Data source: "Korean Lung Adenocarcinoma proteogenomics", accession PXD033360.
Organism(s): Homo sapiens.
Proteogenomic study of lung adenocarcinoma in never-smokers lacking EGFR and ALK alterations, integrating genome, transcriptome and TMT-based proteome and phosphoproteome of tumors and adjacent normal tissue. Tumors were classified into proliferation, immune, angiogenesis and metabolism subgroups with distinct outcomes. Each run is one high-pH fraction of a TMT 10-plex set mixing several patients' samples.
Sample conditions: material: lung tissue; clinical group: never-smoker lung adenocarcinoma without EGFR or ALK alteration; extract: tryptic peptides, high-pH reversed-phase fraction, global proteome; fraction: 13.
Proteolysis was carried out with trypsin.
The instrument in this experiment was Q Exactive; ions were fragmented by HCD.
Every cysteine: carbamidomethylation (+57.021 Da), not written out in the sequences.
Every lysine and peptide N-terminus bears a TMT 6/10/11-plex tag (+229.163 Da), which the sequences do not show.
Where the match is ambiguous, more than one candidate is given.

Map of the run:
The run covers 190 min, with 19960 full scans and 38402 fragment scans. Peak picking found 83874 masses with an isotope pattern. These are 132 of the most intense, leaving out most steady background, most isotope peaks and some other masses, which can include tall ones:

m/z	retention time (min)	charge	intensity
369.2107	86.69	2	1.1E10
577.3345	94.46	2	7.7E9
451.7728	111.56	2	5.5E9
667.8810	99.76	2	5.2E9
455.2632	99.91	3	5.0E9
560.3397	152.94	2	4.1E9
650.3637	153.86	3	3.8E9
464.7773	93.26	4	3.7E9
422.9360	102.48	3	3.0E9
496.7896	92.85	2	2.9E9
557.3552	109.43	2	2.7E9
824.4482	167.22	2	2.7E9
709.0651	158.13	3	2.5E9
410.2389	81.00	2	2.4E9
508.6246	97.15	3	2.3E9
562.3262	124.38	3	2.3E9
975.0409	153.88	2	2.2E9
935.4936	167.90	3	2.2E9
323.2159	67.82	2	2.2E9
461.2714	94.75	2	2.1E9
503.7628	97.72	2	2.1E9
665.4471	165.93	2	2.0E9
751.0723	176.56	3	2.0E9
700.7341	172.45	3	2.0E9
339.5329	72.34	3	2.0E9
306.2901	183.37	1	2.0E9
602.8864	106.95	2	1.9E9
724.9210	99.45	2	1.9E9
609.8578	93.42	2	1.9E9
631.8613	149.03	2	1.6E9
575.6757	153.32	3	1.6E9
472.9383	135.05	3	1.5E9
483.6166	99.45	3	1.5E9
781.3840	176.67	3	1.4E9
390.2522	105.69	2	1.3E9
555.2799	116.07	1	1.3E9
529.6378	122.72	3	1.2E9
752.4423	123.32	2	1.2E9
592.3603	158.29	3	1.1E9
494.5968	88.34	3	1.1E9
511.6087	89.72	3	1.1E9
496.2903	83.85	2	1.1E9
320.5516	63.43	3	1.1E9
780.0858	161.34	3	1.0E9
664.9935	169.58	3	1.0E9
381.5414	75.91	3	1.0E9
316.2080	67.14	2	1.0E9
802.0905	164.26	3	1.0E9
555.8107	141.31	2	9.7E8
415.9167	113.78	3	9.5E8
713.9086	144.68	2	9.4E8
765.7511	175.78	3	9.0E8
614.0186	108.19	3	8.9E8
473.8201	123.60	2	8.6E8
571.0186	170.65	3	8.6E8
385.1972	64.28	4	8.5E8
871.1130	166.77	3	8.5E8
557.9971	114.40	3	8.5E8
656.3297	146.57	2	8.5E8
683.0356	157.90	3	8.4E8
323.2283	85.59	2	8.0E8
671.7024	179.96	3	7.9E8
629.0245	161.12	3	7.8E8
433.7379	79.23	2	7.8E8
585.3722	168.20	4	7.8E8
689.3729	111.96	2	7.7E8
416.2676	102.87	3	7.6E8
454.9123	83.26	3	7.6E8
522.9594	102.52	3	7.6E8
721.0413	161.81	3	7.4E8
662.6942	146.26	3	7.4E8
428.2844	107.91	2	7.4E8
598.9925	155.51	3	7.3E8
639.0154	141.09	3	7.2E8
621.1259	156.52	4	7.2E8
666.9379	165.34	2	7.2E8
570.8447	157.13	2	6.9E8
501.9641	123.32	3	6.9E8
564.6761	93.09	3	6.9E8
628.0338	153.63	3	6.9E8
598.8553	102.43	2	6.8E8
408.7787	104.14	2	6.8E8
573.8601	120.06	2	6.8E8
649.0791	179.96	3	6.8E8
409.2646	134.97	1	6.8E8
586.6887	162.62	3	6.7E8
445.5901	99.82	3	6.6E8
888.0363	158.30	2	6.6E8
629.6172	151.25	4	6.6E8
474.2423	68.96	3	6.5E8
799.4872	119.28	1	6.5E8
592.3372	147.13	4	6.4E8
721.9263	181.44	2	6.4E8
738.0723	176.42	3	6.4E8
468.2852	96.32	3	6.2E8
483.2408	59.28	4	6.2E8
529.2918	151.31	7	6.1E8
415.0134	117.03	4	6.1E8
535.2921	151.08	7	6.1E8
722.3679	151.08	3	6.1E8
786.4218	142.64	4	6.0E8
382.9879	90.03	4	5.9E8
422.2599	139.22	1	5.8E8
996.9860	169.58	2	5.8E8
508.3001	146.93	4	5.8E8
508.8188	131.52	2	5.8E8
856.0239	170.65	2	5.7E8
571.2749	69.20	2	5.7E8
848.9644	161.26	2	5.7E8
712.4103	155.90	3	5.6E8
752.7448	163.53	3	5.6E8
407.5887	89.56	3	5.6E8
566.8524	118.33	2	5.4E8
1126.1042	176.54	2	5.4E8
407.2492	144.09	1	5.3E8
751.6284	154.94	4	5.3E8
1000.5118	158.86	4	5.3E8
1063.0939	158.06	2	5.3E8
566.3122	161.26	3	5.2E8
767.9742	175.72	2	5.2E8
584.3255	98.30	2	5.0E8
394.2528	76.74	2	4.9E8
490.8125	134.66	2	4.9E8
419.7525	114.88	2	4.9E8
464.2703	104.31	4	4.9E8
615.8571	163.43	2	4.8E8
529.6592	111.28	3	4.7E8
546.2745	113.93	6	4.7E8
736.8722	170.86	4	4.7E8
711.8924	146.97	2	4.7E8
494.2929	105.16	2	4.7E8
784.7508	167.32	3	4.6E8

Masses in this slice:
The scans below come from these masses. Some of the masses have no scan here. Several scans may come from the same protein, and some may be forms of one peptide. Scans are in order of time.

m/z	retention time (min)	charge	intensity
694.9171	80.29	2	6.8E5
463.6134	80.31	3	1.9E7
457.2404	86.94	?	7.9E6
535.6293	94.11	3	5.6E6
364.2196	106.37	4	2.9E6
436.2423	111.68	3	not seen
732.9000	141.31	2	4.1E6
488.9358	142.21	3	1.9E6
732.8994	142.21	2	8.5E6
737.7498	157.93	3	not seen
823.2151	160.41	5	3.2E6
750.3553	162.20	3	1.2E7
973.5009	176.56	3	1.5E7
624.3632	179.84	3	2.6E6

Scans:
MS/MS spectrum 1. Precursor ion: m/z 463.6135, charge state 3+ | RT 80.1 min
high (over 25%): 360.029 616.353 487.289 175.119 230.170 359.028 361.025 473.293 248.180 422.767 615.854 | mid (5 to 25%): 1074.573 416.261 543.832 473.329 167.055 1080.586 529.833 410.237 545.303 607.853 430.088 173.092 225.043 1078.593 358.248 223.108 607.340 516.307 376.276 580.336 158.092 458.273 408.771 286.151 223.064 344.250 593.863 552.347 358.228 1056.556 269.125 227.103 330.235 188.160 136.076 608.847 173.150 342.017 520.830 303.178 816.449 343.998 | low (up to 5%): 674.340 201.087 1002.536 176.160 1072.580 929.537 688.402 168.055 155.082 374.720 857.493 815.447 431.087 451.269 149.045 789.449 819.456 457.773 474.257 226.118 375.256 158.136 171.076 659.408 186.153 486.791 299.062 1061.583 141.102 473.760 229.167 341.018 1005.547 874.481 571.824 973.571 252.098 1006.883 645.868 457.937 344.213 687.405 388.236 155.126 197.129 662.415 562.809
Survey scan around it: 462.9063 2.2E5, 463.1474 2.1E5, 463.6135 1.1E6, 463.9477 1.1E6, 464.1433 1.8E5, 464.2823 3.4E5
Hits:
1) QKEELQR | 99%
Source protein: Nucleobindin-2 (NUCB2, P80303)
Annotated peaks: 175.119: y1 +R; 303.178: y2 +Q; 416.261: y3 +L; 545.303: y4 +E; 674.340: y5 +E; 516.307: y6++ +K; 358.228: b1 +Q; 358.248: b2++ +K; 422.767: b3++ +E; 973.571: b4 +E; 487.289: b4++; 543.832: b5++ +L; 607.853: b6++ +Q; 158.092: y1-NH3; 286.151: y2-NH3; 330.235: a1; 457.937: precursor-NH3+++; 616.353: internal KEE; 230.170: cleaved tag

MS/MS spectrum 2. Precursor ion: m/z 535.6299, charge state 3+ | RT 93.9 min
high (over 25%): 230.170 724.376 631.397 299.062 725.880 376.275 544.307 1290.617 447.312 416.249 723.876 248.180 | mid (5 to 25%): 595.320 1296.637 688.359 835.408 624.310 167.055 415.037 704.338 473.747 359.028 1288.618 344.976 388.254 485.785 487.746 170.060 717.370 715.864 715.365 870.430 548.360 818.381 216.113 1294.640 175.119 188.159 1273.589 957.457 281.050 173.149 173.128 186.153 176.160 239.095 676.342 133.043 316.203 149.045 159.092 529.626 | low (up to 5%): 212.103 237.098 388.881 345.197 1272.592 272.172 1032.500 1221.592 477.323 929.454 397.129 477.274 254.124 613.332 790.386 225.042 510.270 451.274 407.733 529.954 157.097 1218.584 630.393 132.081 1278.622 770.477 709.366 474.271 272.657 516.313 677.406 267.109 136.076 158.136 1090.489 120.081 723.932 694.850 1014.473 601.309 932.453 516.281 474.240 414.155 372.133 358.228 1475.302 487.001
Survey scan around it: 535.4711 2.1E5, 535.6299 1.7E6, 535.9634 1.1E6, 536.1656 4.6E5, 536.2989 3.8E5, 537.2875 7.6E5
Hits:
1) WQCNRPSAK | 99%
Source protein: Ephrin-A1 (EFNA1, P20827)
Annotated peaks: 376.275: y1 +K; 447.312: y2 +A; 631.397: y4 +PS; 316.203: y4++; 451.274: y6++ +NR; 595.320: y8++ +QC; 416.249: b1 +W; 544.307: b2 +Q; 704.338: b3 +C; 818.381: b4 +N; 487.746: b5++ +R; 770.477: y5-NH3; 957.457: b5-NH3; 388.254: a1; 516.313: a2; 676.342: a3; 790.386: a4; 529.626: precursor-H2O+++; 529.954: precursor-NH3+++; 133.043: C(cam) immonium; 159.092: W immonium; 230.170: cleaved tag

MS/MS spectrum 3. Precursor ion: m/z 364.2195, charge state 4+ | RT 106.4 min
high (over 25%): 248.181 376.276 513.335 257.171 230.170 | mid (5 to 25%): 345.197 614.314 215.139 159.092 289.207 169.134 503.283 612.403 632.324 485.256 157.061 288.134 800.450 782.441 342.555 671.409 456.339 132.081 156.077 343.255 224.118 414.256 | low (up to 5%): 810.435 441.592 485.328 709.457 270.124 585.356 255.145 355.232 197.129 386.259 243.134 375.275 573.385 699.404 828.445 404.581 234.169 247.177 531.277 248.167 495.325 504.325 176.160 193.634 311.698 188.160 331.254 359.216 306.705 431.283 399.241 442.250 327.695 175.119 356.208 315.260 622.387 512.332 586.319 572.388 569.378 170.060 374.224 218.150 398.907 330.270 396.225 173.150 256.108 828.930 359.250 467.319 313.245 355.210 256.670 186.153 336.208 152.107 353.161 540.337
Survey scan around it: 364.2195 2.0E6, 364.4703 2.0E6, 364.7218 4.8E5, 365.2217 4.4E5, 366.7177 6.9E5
Hits:
1) LEWSPVHK | 95%
Source protein: V-type proton ATPase subunit H (ATP6V1H, Q9UI12)
Annotated peaks: 376.276: y1 +K; 513.335: y2 +H; 257.171: y2++; 612.403: y3 +V; 306.705: y3++; 709.457: y4 +P; 355.232: y4++; 343.255: b1 +L; 359.250: y1-NH3; 495.325: y2-H2O; 315.260: a1; 159.092: W immonium; 230.170: cleaved tag

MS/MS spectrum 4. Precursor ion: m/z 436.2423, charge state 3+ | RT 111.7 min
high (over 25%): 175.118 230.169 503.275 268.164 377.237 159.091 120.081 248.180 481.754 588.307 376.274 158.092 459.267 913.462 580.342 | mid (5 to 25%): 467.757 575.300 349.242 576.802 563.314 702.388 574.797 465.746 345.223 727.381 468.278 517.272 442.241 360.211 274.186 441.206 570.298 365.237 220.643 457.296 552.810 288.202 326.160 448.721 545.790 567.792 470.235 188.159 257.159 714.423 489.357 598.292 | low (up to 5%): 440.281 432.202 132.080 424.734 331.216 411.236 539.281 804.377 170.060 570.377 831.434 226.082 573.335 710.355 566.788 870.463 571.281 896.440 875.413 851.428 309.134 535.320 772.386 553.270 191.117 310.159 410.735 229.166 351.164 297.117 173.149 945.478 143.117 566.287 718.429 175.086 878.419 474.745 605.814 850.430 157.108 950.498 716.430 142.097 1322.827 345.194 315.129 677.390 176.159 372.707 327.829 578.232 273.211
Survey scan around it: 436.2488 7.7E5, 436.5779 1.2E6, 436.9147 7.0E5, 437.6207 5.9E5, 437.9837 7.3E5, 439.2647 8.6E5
Hits:
1) FWRENAVR | 90%
Source protein: V-type proton ATPase subunit H (ATP6V1H, Q9UI12)
Annotated peaks: 175.118: y1 +R; 274.186: y2 +V; 345.223: y3 +A; 459.267: y4 +N; 588.307: y5 +E; 372.707: y6++ +R; 465.746: y7++ +W; 377.237: b1 +F; 563.314: b2 +W; 360.211: b3++ +R; 424.734: b4++ +E; 481.754: b5++ +N; 517.272: b6++ +A; 157.108: y1-H2O; 158.092: y1-NH3; 257.159: y2-NH3; 442.241: y4-NH3; 570.298: y5-H2O; 571.281: y5-NH3; 727.381: y6-NH3; 913.462: y7-NH3; 702.388: b3-NH3; 831.434: b4-NH3; 945.478: b5-NH3; 349.242: a1; 535.320: a2; 297.117: internal ENA-H2O; 315.129: internal ENA; 120.081: F immonium; 159.091: W immonium; 230.169: cleaved tag

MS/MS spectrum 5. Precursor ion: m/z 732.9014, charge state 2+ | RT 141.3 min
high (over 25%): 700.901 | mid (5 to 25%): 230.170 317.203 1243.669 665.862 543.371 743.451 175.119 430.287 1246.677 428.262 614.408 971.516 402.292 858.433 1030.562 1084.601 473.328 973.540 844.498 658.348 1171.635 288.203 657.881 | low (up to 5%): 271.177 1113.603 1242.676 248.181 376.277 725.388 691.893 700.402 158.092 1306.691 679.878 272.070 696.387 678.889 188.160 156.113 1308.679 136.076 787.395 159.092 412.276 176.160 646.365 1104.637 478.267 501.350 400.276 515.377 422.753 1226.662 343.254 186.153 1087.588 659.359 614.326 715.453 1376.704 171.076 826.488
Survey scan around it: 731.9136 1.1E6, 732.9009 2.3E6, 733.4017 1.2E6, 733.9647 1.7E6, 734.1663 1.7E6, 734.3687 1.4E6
Hits:
1) SILAETEGM[+15.9949]LR | 99%
Source protein: Ribosome-binding protein 1 (RRBP1, Q9P2E9)
Annotated peaks: 175.119: y1 +R; 288.203: y2 +L; 317.203: b1 +S; 430.287: b2 +I; 543.371: b3 +L; 614.408: b4 +A; 743.451: b5 +E; 844.498: b6 +T; 973.540: b7 +E; 1030.562: b8 +G; 158.092: y1-NH3; 271.177: y2-NH3; 428.262: y4-CH4SO; 658.348: y6-CH4SO; 787.395: y7-CH4SO; 858.433: y8-CH4SO; 971.516: y9-CH4SO; 1084.601: y10-CH4SO; 412.276: b2-H2O; 826.488: b6-H2O; 1113.603: b9-CH4SO; 402.292: a2; 515.377: a3; 715.453: a5; 700.901: precursor-CH4SO++; 230.170: cleaved tag

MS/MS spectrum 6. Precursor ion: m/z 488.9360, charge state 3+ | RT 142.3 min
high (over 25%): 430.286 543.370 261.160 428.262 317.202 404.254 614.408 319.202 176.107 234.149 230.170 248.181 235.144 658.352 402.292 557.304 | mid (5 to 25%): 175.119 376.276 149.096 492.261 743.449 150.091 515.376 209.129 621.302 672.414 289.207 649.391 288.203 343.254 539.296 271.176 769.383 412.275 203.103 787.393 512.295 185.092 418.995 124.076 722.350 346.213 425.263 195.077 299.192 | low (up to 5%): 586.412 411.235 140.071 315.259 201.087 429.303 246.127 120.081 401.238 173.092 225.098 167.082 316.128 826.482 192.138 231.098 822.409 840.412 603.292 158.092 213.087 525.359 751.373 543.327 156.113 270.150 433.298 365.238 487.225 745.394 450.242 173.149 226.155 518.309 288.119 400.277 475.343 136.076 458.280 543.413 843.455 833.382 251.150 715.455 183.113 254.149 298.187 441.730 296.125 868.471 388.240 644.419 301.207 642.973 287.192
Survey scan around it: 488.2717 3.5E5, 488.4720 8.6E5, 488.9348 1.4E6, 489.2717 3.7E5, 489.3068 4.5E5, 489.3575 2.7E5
The same neutral mass as scan 5, at another charge. Shared peaks include that scan's b1, b2, b3, b4, b5, y1 and y2.
Hits:
1) SILAETEGM[+15.9949]LR | 99%
Source protein: Ribosome-binding protein 1 (RRBP1, Q9P2E9)
Annotated peaks: 175.119: y1 +R; 288.203: y2 +L; 492.261: y4 +GM[+15.9949]; 621.302: y5 +E; 722.350: y6 +T; 317.202: b1 +S; 430.286: b2 +I; 543.370: b3 +L; 614.408: b4 +A; 743.449: b5 +E; 158.092: y1-NH3; 271.176: y2-NH3; 428.262: y4-CH4SO; 557.304: y5-CH4SO; 603.292: y5-H2O; 658.352: y6-CH4SO; 787.393: y7-CH4SO; 833.382: y7-H2O; 412.275: b2-H2O; 525.359: b3-H2O; 826.482: b6-H2O; 289.207: a1; 402.292: a2; 515.376: a3; 586.412: a4; 715.455: a5; 288.119: internal TEG; 230.170: cleaved tag

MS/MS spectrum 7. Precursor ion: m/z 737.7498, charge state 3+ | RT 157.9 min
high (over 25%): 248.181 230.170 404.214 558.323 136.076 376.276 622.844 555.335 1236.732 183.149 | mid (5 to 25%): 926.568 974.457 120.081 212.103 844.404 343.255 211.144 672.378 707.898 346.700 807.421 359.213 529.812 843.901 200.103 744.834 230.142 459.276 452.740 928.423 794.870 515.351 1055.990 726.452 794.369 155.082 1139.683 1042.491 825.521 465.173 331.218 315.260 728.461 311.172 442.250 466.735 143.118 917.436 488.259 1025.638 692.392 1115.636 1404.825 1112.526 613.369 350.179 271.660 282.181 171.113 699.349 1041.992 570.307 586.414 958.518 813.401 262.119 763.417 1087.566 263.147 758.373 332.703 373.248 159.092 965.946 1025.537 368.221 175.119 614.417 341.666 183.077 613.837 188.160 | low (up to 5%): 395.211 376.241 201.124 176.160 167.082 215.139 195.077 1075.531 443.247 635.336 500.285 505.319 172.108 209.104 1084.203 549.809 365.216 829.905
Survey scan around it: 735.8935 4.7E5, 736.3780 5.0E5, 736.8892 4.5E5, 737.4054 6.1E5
Hits:
1) IPDHDPAPNVTVLLREPV | 99%
Source protein: Ribosome-binding protein 1 (RRBP1, Q9P2E9)
Annotated peaks: 215.139: y2 +PV; 500.285: y4 +RE; 613.369: y5 +L; 726.452: y6 +L; 825.521: y7 +V; 926.568: y8 +T; 1025.638: y9 +V; 1139.683: y10 +N; 1236.732: y11 +P; 1404.825: y13 +PA; 343.255: b1 +I; 555.335: b3 +PD; 692.392: b4 +H; 346.700: b4++; 807.421: b5 +D; 404.214: b5++; 452.740: b6++ +P; 488.259: b7++ +A; 395.211: b5-H2O++; 315.260: a1; 311.172: internal PNV; 465.173: internal PDHD; 230.170: cleaved tag

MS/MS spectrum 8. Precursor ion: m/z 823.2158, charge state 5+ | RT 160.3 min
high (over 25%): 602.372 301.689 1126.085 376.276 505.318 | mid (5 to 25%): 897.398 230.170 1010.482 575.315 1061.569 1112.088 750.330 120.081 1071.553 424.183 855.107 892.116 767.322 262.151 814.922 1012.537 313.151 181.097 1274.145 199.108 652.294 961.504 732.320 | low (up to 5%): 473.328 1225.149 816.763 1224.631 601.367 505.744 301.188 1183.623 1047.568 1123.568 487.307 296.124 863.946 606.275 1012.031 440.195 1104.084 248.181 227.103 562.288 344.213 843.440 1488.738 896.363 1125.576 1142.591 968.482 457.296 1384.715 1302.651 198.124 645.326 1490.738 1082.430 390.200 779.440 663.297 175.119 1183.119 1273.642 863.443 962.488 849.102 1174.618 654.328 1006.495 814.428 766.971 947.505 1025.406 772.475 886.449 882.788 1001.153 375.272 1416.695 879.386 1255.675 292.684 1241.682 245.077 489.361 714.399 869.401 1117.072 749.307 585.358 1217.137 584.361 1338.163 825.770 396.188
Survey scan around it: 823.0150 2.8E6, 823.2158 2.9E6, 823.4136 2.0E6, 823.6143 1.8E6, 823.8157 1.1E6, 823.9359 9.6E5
Hits:
1) CSEGSFLLTTFPRPVTVEPM[+15.9949]DQLDDEEGLPEK as its M+1 isotope | 95%
Source protein: Non-POU domain-containing octamer-binding protein (NONO, Q15233)
Annotated peaks: 376.276: y1 +K; 505.318: y2 +E; 602.372: y3 +P; 301.689: y3++; 772.475: y5 +GL; 390.200: b1 +C; 606.275: b3 +SE; 663.297: b4 +G; 750.330: b5 +S; 897.398: b6 +F; 1010.482: b7 +L; 1123.568: b8 +L; 863.443: b13++; 961.504: b15++ +PV; 1012.031: b16++ +T; 1061.569: b17++ +V; 1126.085: b18++ +E; 1174.618: b19++ +P; 487.307: y2-H2O; 584.361: y3-H2O; 292.684: y3-H2O++; 732.320: b5-H2O; 879.386: b6-H2O; 1117.072: b18-H2O++; 869.401: a6; 199.108: internal EP-CO; 227.103: internal EP; 245.077: internal DE; 120.081: F immonium; 230.170: cleaved tag; 863.946: b13++ M+1; 1012.537: b16++ M+1

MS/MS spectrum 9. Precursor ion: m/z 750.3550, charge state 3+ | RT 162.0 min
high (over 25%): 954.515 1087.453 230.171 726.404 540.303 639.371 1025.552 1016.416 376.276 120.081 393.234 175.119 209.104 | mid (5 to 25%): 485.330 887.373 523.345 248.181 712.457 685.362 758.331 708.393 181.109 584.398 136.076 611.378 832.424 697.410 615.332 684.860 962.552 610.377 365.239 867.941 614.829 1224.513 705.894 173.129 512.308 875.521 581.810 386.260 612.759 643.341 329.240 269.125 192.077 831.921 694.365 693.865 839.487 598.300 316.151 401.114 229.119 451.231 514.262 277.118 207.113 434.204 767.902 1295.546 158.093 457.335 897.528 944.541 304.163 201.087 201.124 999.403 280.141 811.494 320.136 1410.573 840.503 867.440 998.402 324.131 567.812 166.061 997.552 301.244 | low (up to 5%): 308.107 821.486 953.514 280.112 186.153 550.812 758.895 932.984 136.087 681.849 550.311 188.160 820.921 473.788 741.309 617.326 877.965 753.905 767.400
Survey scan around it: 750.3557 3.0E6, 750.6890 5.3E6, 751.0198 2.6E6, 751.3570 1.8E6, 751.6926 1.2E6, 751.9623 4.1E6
Hits:
1) YFVSIDAHAEECFFER | 99%
Source protein: Transmembrane emp24 domain-containing protein 2 (TMED2, Q15363)
Annotated peaks: 175.119: y1 +R; 304.163: y2 +E; 451.231: y3 +F; 598.300: y4 +F; 758.331: y5 +C; 887.373: y6 +E; 1016.416: y7 +E; 1087.453: y8 +A; 1224.513: y9 +H; 612.759: y9++; 1295.546: y10 +A; 1410.573: y11 +D; 393.234: b1 +Y; 540.303: b2 +F; 639.371: b3 +V; 726.404: b4 +S; 839.487: b5 +I; 954.515: b6 +D; 1025.552: b7 +A; 581.810: b8++ +H; 617.326: b9++ +A; 681.849: b10++ +E; 158.093: y1-NH3; 434.204: y3-NH3; 741.309: y5-NH3; 998.402: y7-H2O; 708.393: b4-H2O; 365.239: a1; 512.308: a2; 611.378: a3; 811.494: a5; 997.552: a7; 173.129: internal SI-CO; 181.109: internal AH-CO; 201.087: internal AE; 201.124: internal SI; 209.104: internal AH; 229.119: internal ID; 277.118: internal FE; 280.112: internal CF-CO; 280.141: internal AHA; 308.107: internal CF; 316.151: internal SID; 324.131: internal DAH; 120.081: F immonium; 136.076: Y immonium; 230.171: cleaved tag; 999.403: y7-H2O M+1

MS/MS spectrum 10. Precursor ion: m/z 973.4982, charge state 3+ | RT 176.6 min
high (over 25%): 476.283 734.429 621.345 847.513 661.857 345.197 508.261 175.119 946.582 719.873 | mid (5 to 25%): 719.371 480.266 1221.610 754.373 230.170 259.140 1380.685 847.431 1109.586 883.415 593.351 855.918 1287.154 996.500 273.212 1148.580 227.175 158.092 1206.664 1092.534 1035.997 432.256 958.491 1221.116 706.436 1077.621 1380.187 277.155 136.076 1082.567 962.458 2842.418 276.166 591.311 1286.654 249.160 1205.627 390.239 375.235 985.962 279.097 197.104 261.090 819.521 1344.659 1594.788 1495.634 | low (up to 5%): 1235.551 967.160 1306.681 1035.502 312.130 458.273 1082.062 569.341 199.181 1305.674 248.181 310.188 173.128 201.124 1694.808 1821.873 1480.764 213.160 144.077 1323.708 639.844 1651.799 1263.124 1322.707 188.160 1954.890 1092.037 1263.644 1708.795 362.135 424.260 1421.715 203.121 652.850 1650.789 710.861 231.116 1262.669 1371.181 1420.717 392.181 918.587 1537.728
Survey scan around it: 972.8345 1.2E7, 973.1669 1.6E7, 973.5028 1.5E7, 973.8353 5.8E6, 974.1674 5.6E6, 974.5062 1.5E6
Hits:
1) DYLLLVMEGTDDGRLLEYDTVTR as its M+2 isotope | 99%
Source protein: Adipocyte plasma membrane-associated protein (APMAP, Q9HDC9)
Annotated peaks: 175.119: y1 +R; 276.166: y2 +T; 375.235: y3 +V; 476.283: y4 +T; 591.311: y5 +D; 754.373: y6 +Y; 883.415: y7 +E; 996.500: y8 +L; 1109.586: y9 +L; 1322.707: y11 +GR; 661.857: y11++; 719.371: y12++ +D; 855.918: y15++ +GTD; 985.962: y17++ +ME; 1035.502: y18++ +V; 1092.037: y19++ +L; 1148.580: y20++ +L; 1286.654: y22++ +YL; 345.197: b1 +D; 508.261: b2 +Y; 621.345: b3 +L; 734.429: b4 +L; 847.513: b5 +L; 946.582: b6 +V; 1077.621: b7 +M; 1206.664: b8 +E; 1594.788: b12; 1651.799: b13 +G; 1082.062: b17++; 1221.116: b19++ +YD; 158.092: y1-NH3; 259.140: y2-NH3; 458.273: y4-H2O; 1305.674: y11-NH3; 652.850: y11-H2O++; 1420.717: y12-NH3; 710.861: y12-NH3++; 1821.873: y16-H2O; 1263.124: b20-NH3++; 480.266: a2; 593.351: a3; 706.436: a4; 819.521: a5; 918.587: a6; 967.160: precursor-NH3+++; 173.128: internal TV-CO; 199.181: internal LL-CO; 201.124: internal TV; 203.121: internal VM-CO; 213.160: internal LV; 227.175: internal LL; 231.116: internal VM; 249.160: internal YL-CO; 261.090: internal ME; 277.155: internal YL; 279.097: internal YD; 390.239: internal YLL; 136.076: Y immonium; 230.170: cleaved tag; 719.873: y12++ M+1; 1035.997: y18++ M+1; 1082.567: b17++ M+1; 1092.534: y19++ M+1; 1221.610: b19++ M+1; 1287.154: y22++ M+1; 1306.681: y11-NH3 M+1; 1323.708: y11 M+1; 1421.715: y12-NH3 M+1

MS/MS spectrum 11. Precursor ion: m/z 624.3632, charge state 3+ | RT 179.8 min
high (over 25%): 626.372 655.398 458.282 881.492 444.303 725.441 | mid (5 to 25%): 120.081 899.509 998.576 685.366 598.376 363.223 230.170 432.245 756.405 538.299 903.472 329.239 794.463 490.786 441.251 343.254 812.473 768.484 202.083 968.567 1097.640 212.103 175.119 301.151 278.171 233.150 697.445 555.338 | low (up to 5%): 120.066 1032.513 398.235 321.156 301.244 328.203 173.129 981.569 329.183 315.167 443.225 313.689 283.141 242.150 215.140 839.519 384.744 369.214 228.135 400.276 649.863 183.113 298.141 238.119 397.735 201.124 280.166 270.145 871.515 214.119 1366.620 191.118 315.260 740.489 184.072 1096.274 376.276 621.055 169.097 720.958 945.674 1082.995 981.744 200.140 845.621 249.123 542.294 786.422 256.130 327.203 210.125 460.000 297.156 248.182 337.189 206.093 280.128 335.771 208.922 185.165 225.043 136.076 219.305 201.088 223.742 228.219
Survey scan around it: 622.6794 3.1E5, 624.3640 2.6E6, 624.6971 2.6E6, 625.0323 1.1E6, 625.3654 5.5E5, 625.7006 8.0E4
Hits:
1) VEPAVSSVVNSIQVLT | 99%
Source protein: Ribosome-binding protein 1 (RRBP1, Q9P2E9)
Annotated peaks: 120.066: y1 +T; 233.150: y2 +L; 329.239: b1 +V; 458.282: b2 +E; 555.338: b3 +P; 626.372: b4 +A; 725.441: b5 +V; 812.473: b6 +S; 899.509: b7 +S; 998.576: b8 +V; 1097.640: b9 +V; 215.140: y2-H2O; 794.463: b6-H2O; 881.492: b7-H2O; 301.244: a1; 598.376: a4; 697.445: a5; 871.515: a7; 280.128: internal EPA-H2O; 283.141: internal VNS-H2O; 297.156: internal NSI-H2O; 298.141: internal EPA; 301.151: internal VNS; 315.167: internal NSI; 329.183: internal SIQ; 443.225: internal NSIQ; 230.170: cleaved tag

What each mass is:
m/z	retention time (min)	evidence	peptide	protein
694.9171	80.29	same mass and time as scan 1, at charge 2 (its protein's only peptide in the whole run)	QKEELQR	NUCB2 (rests on one peptide)
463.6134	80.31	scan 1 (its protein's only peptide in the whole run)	QKEELQR	NUCB2 (rests on one peptide)
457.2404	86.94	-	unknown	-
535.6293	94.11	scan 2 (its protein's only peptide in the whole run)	WQCNRPSAK	EFNA1 (rests on one peptide)
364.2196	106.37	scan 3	LEWSPVHK	ATP6V1H
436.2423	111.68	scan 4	FWRENAVR	ATP6V1H
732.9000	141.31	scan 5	SILAETEGM[+15.9949]LR	RRBP1
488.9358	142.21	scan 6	SILAETEGM[+15.9949]LR	RRBP1
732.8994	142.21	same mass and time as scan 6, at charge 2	SILAETEGM[+15.9949]LR	RRBP1
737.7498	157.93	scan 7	IPDHDPAPNVTVLLREPV	RRBP1
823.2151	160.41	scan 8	CSEGSFLLTTFPRPVTVEPM[+15.9949]DQLDDEEGLPEK as its M+1 isotope	NONO
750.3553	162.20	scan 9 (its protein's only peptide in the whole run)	YFVSIDAHAEECFFER	TMED2 (rests on one peptide)
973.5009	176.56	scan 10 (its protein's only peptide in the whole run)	DYLLLVMEGTDDGRLLEYDTVTR as its M+2 isotope	APMAP (rests on one peptide)
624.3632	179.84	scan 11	VEPAVSSVVNSIQVLT	RRBP1

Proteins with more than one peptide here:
- Scans 3 and 4: 2 peptides of V-type proton ATPase subunit H (ATP6V1H, Q9UI12). These scans cover residues 364-371 and 375-382 of its 483 residues.
- Scans 5, 6, 7 and 11: 3 peptides of Ribosome-binding protein 1 (RRBP1, Q9P2E9). These scans cover residues 83-100, 149-164 and 1133-1143 of its 1410 residues.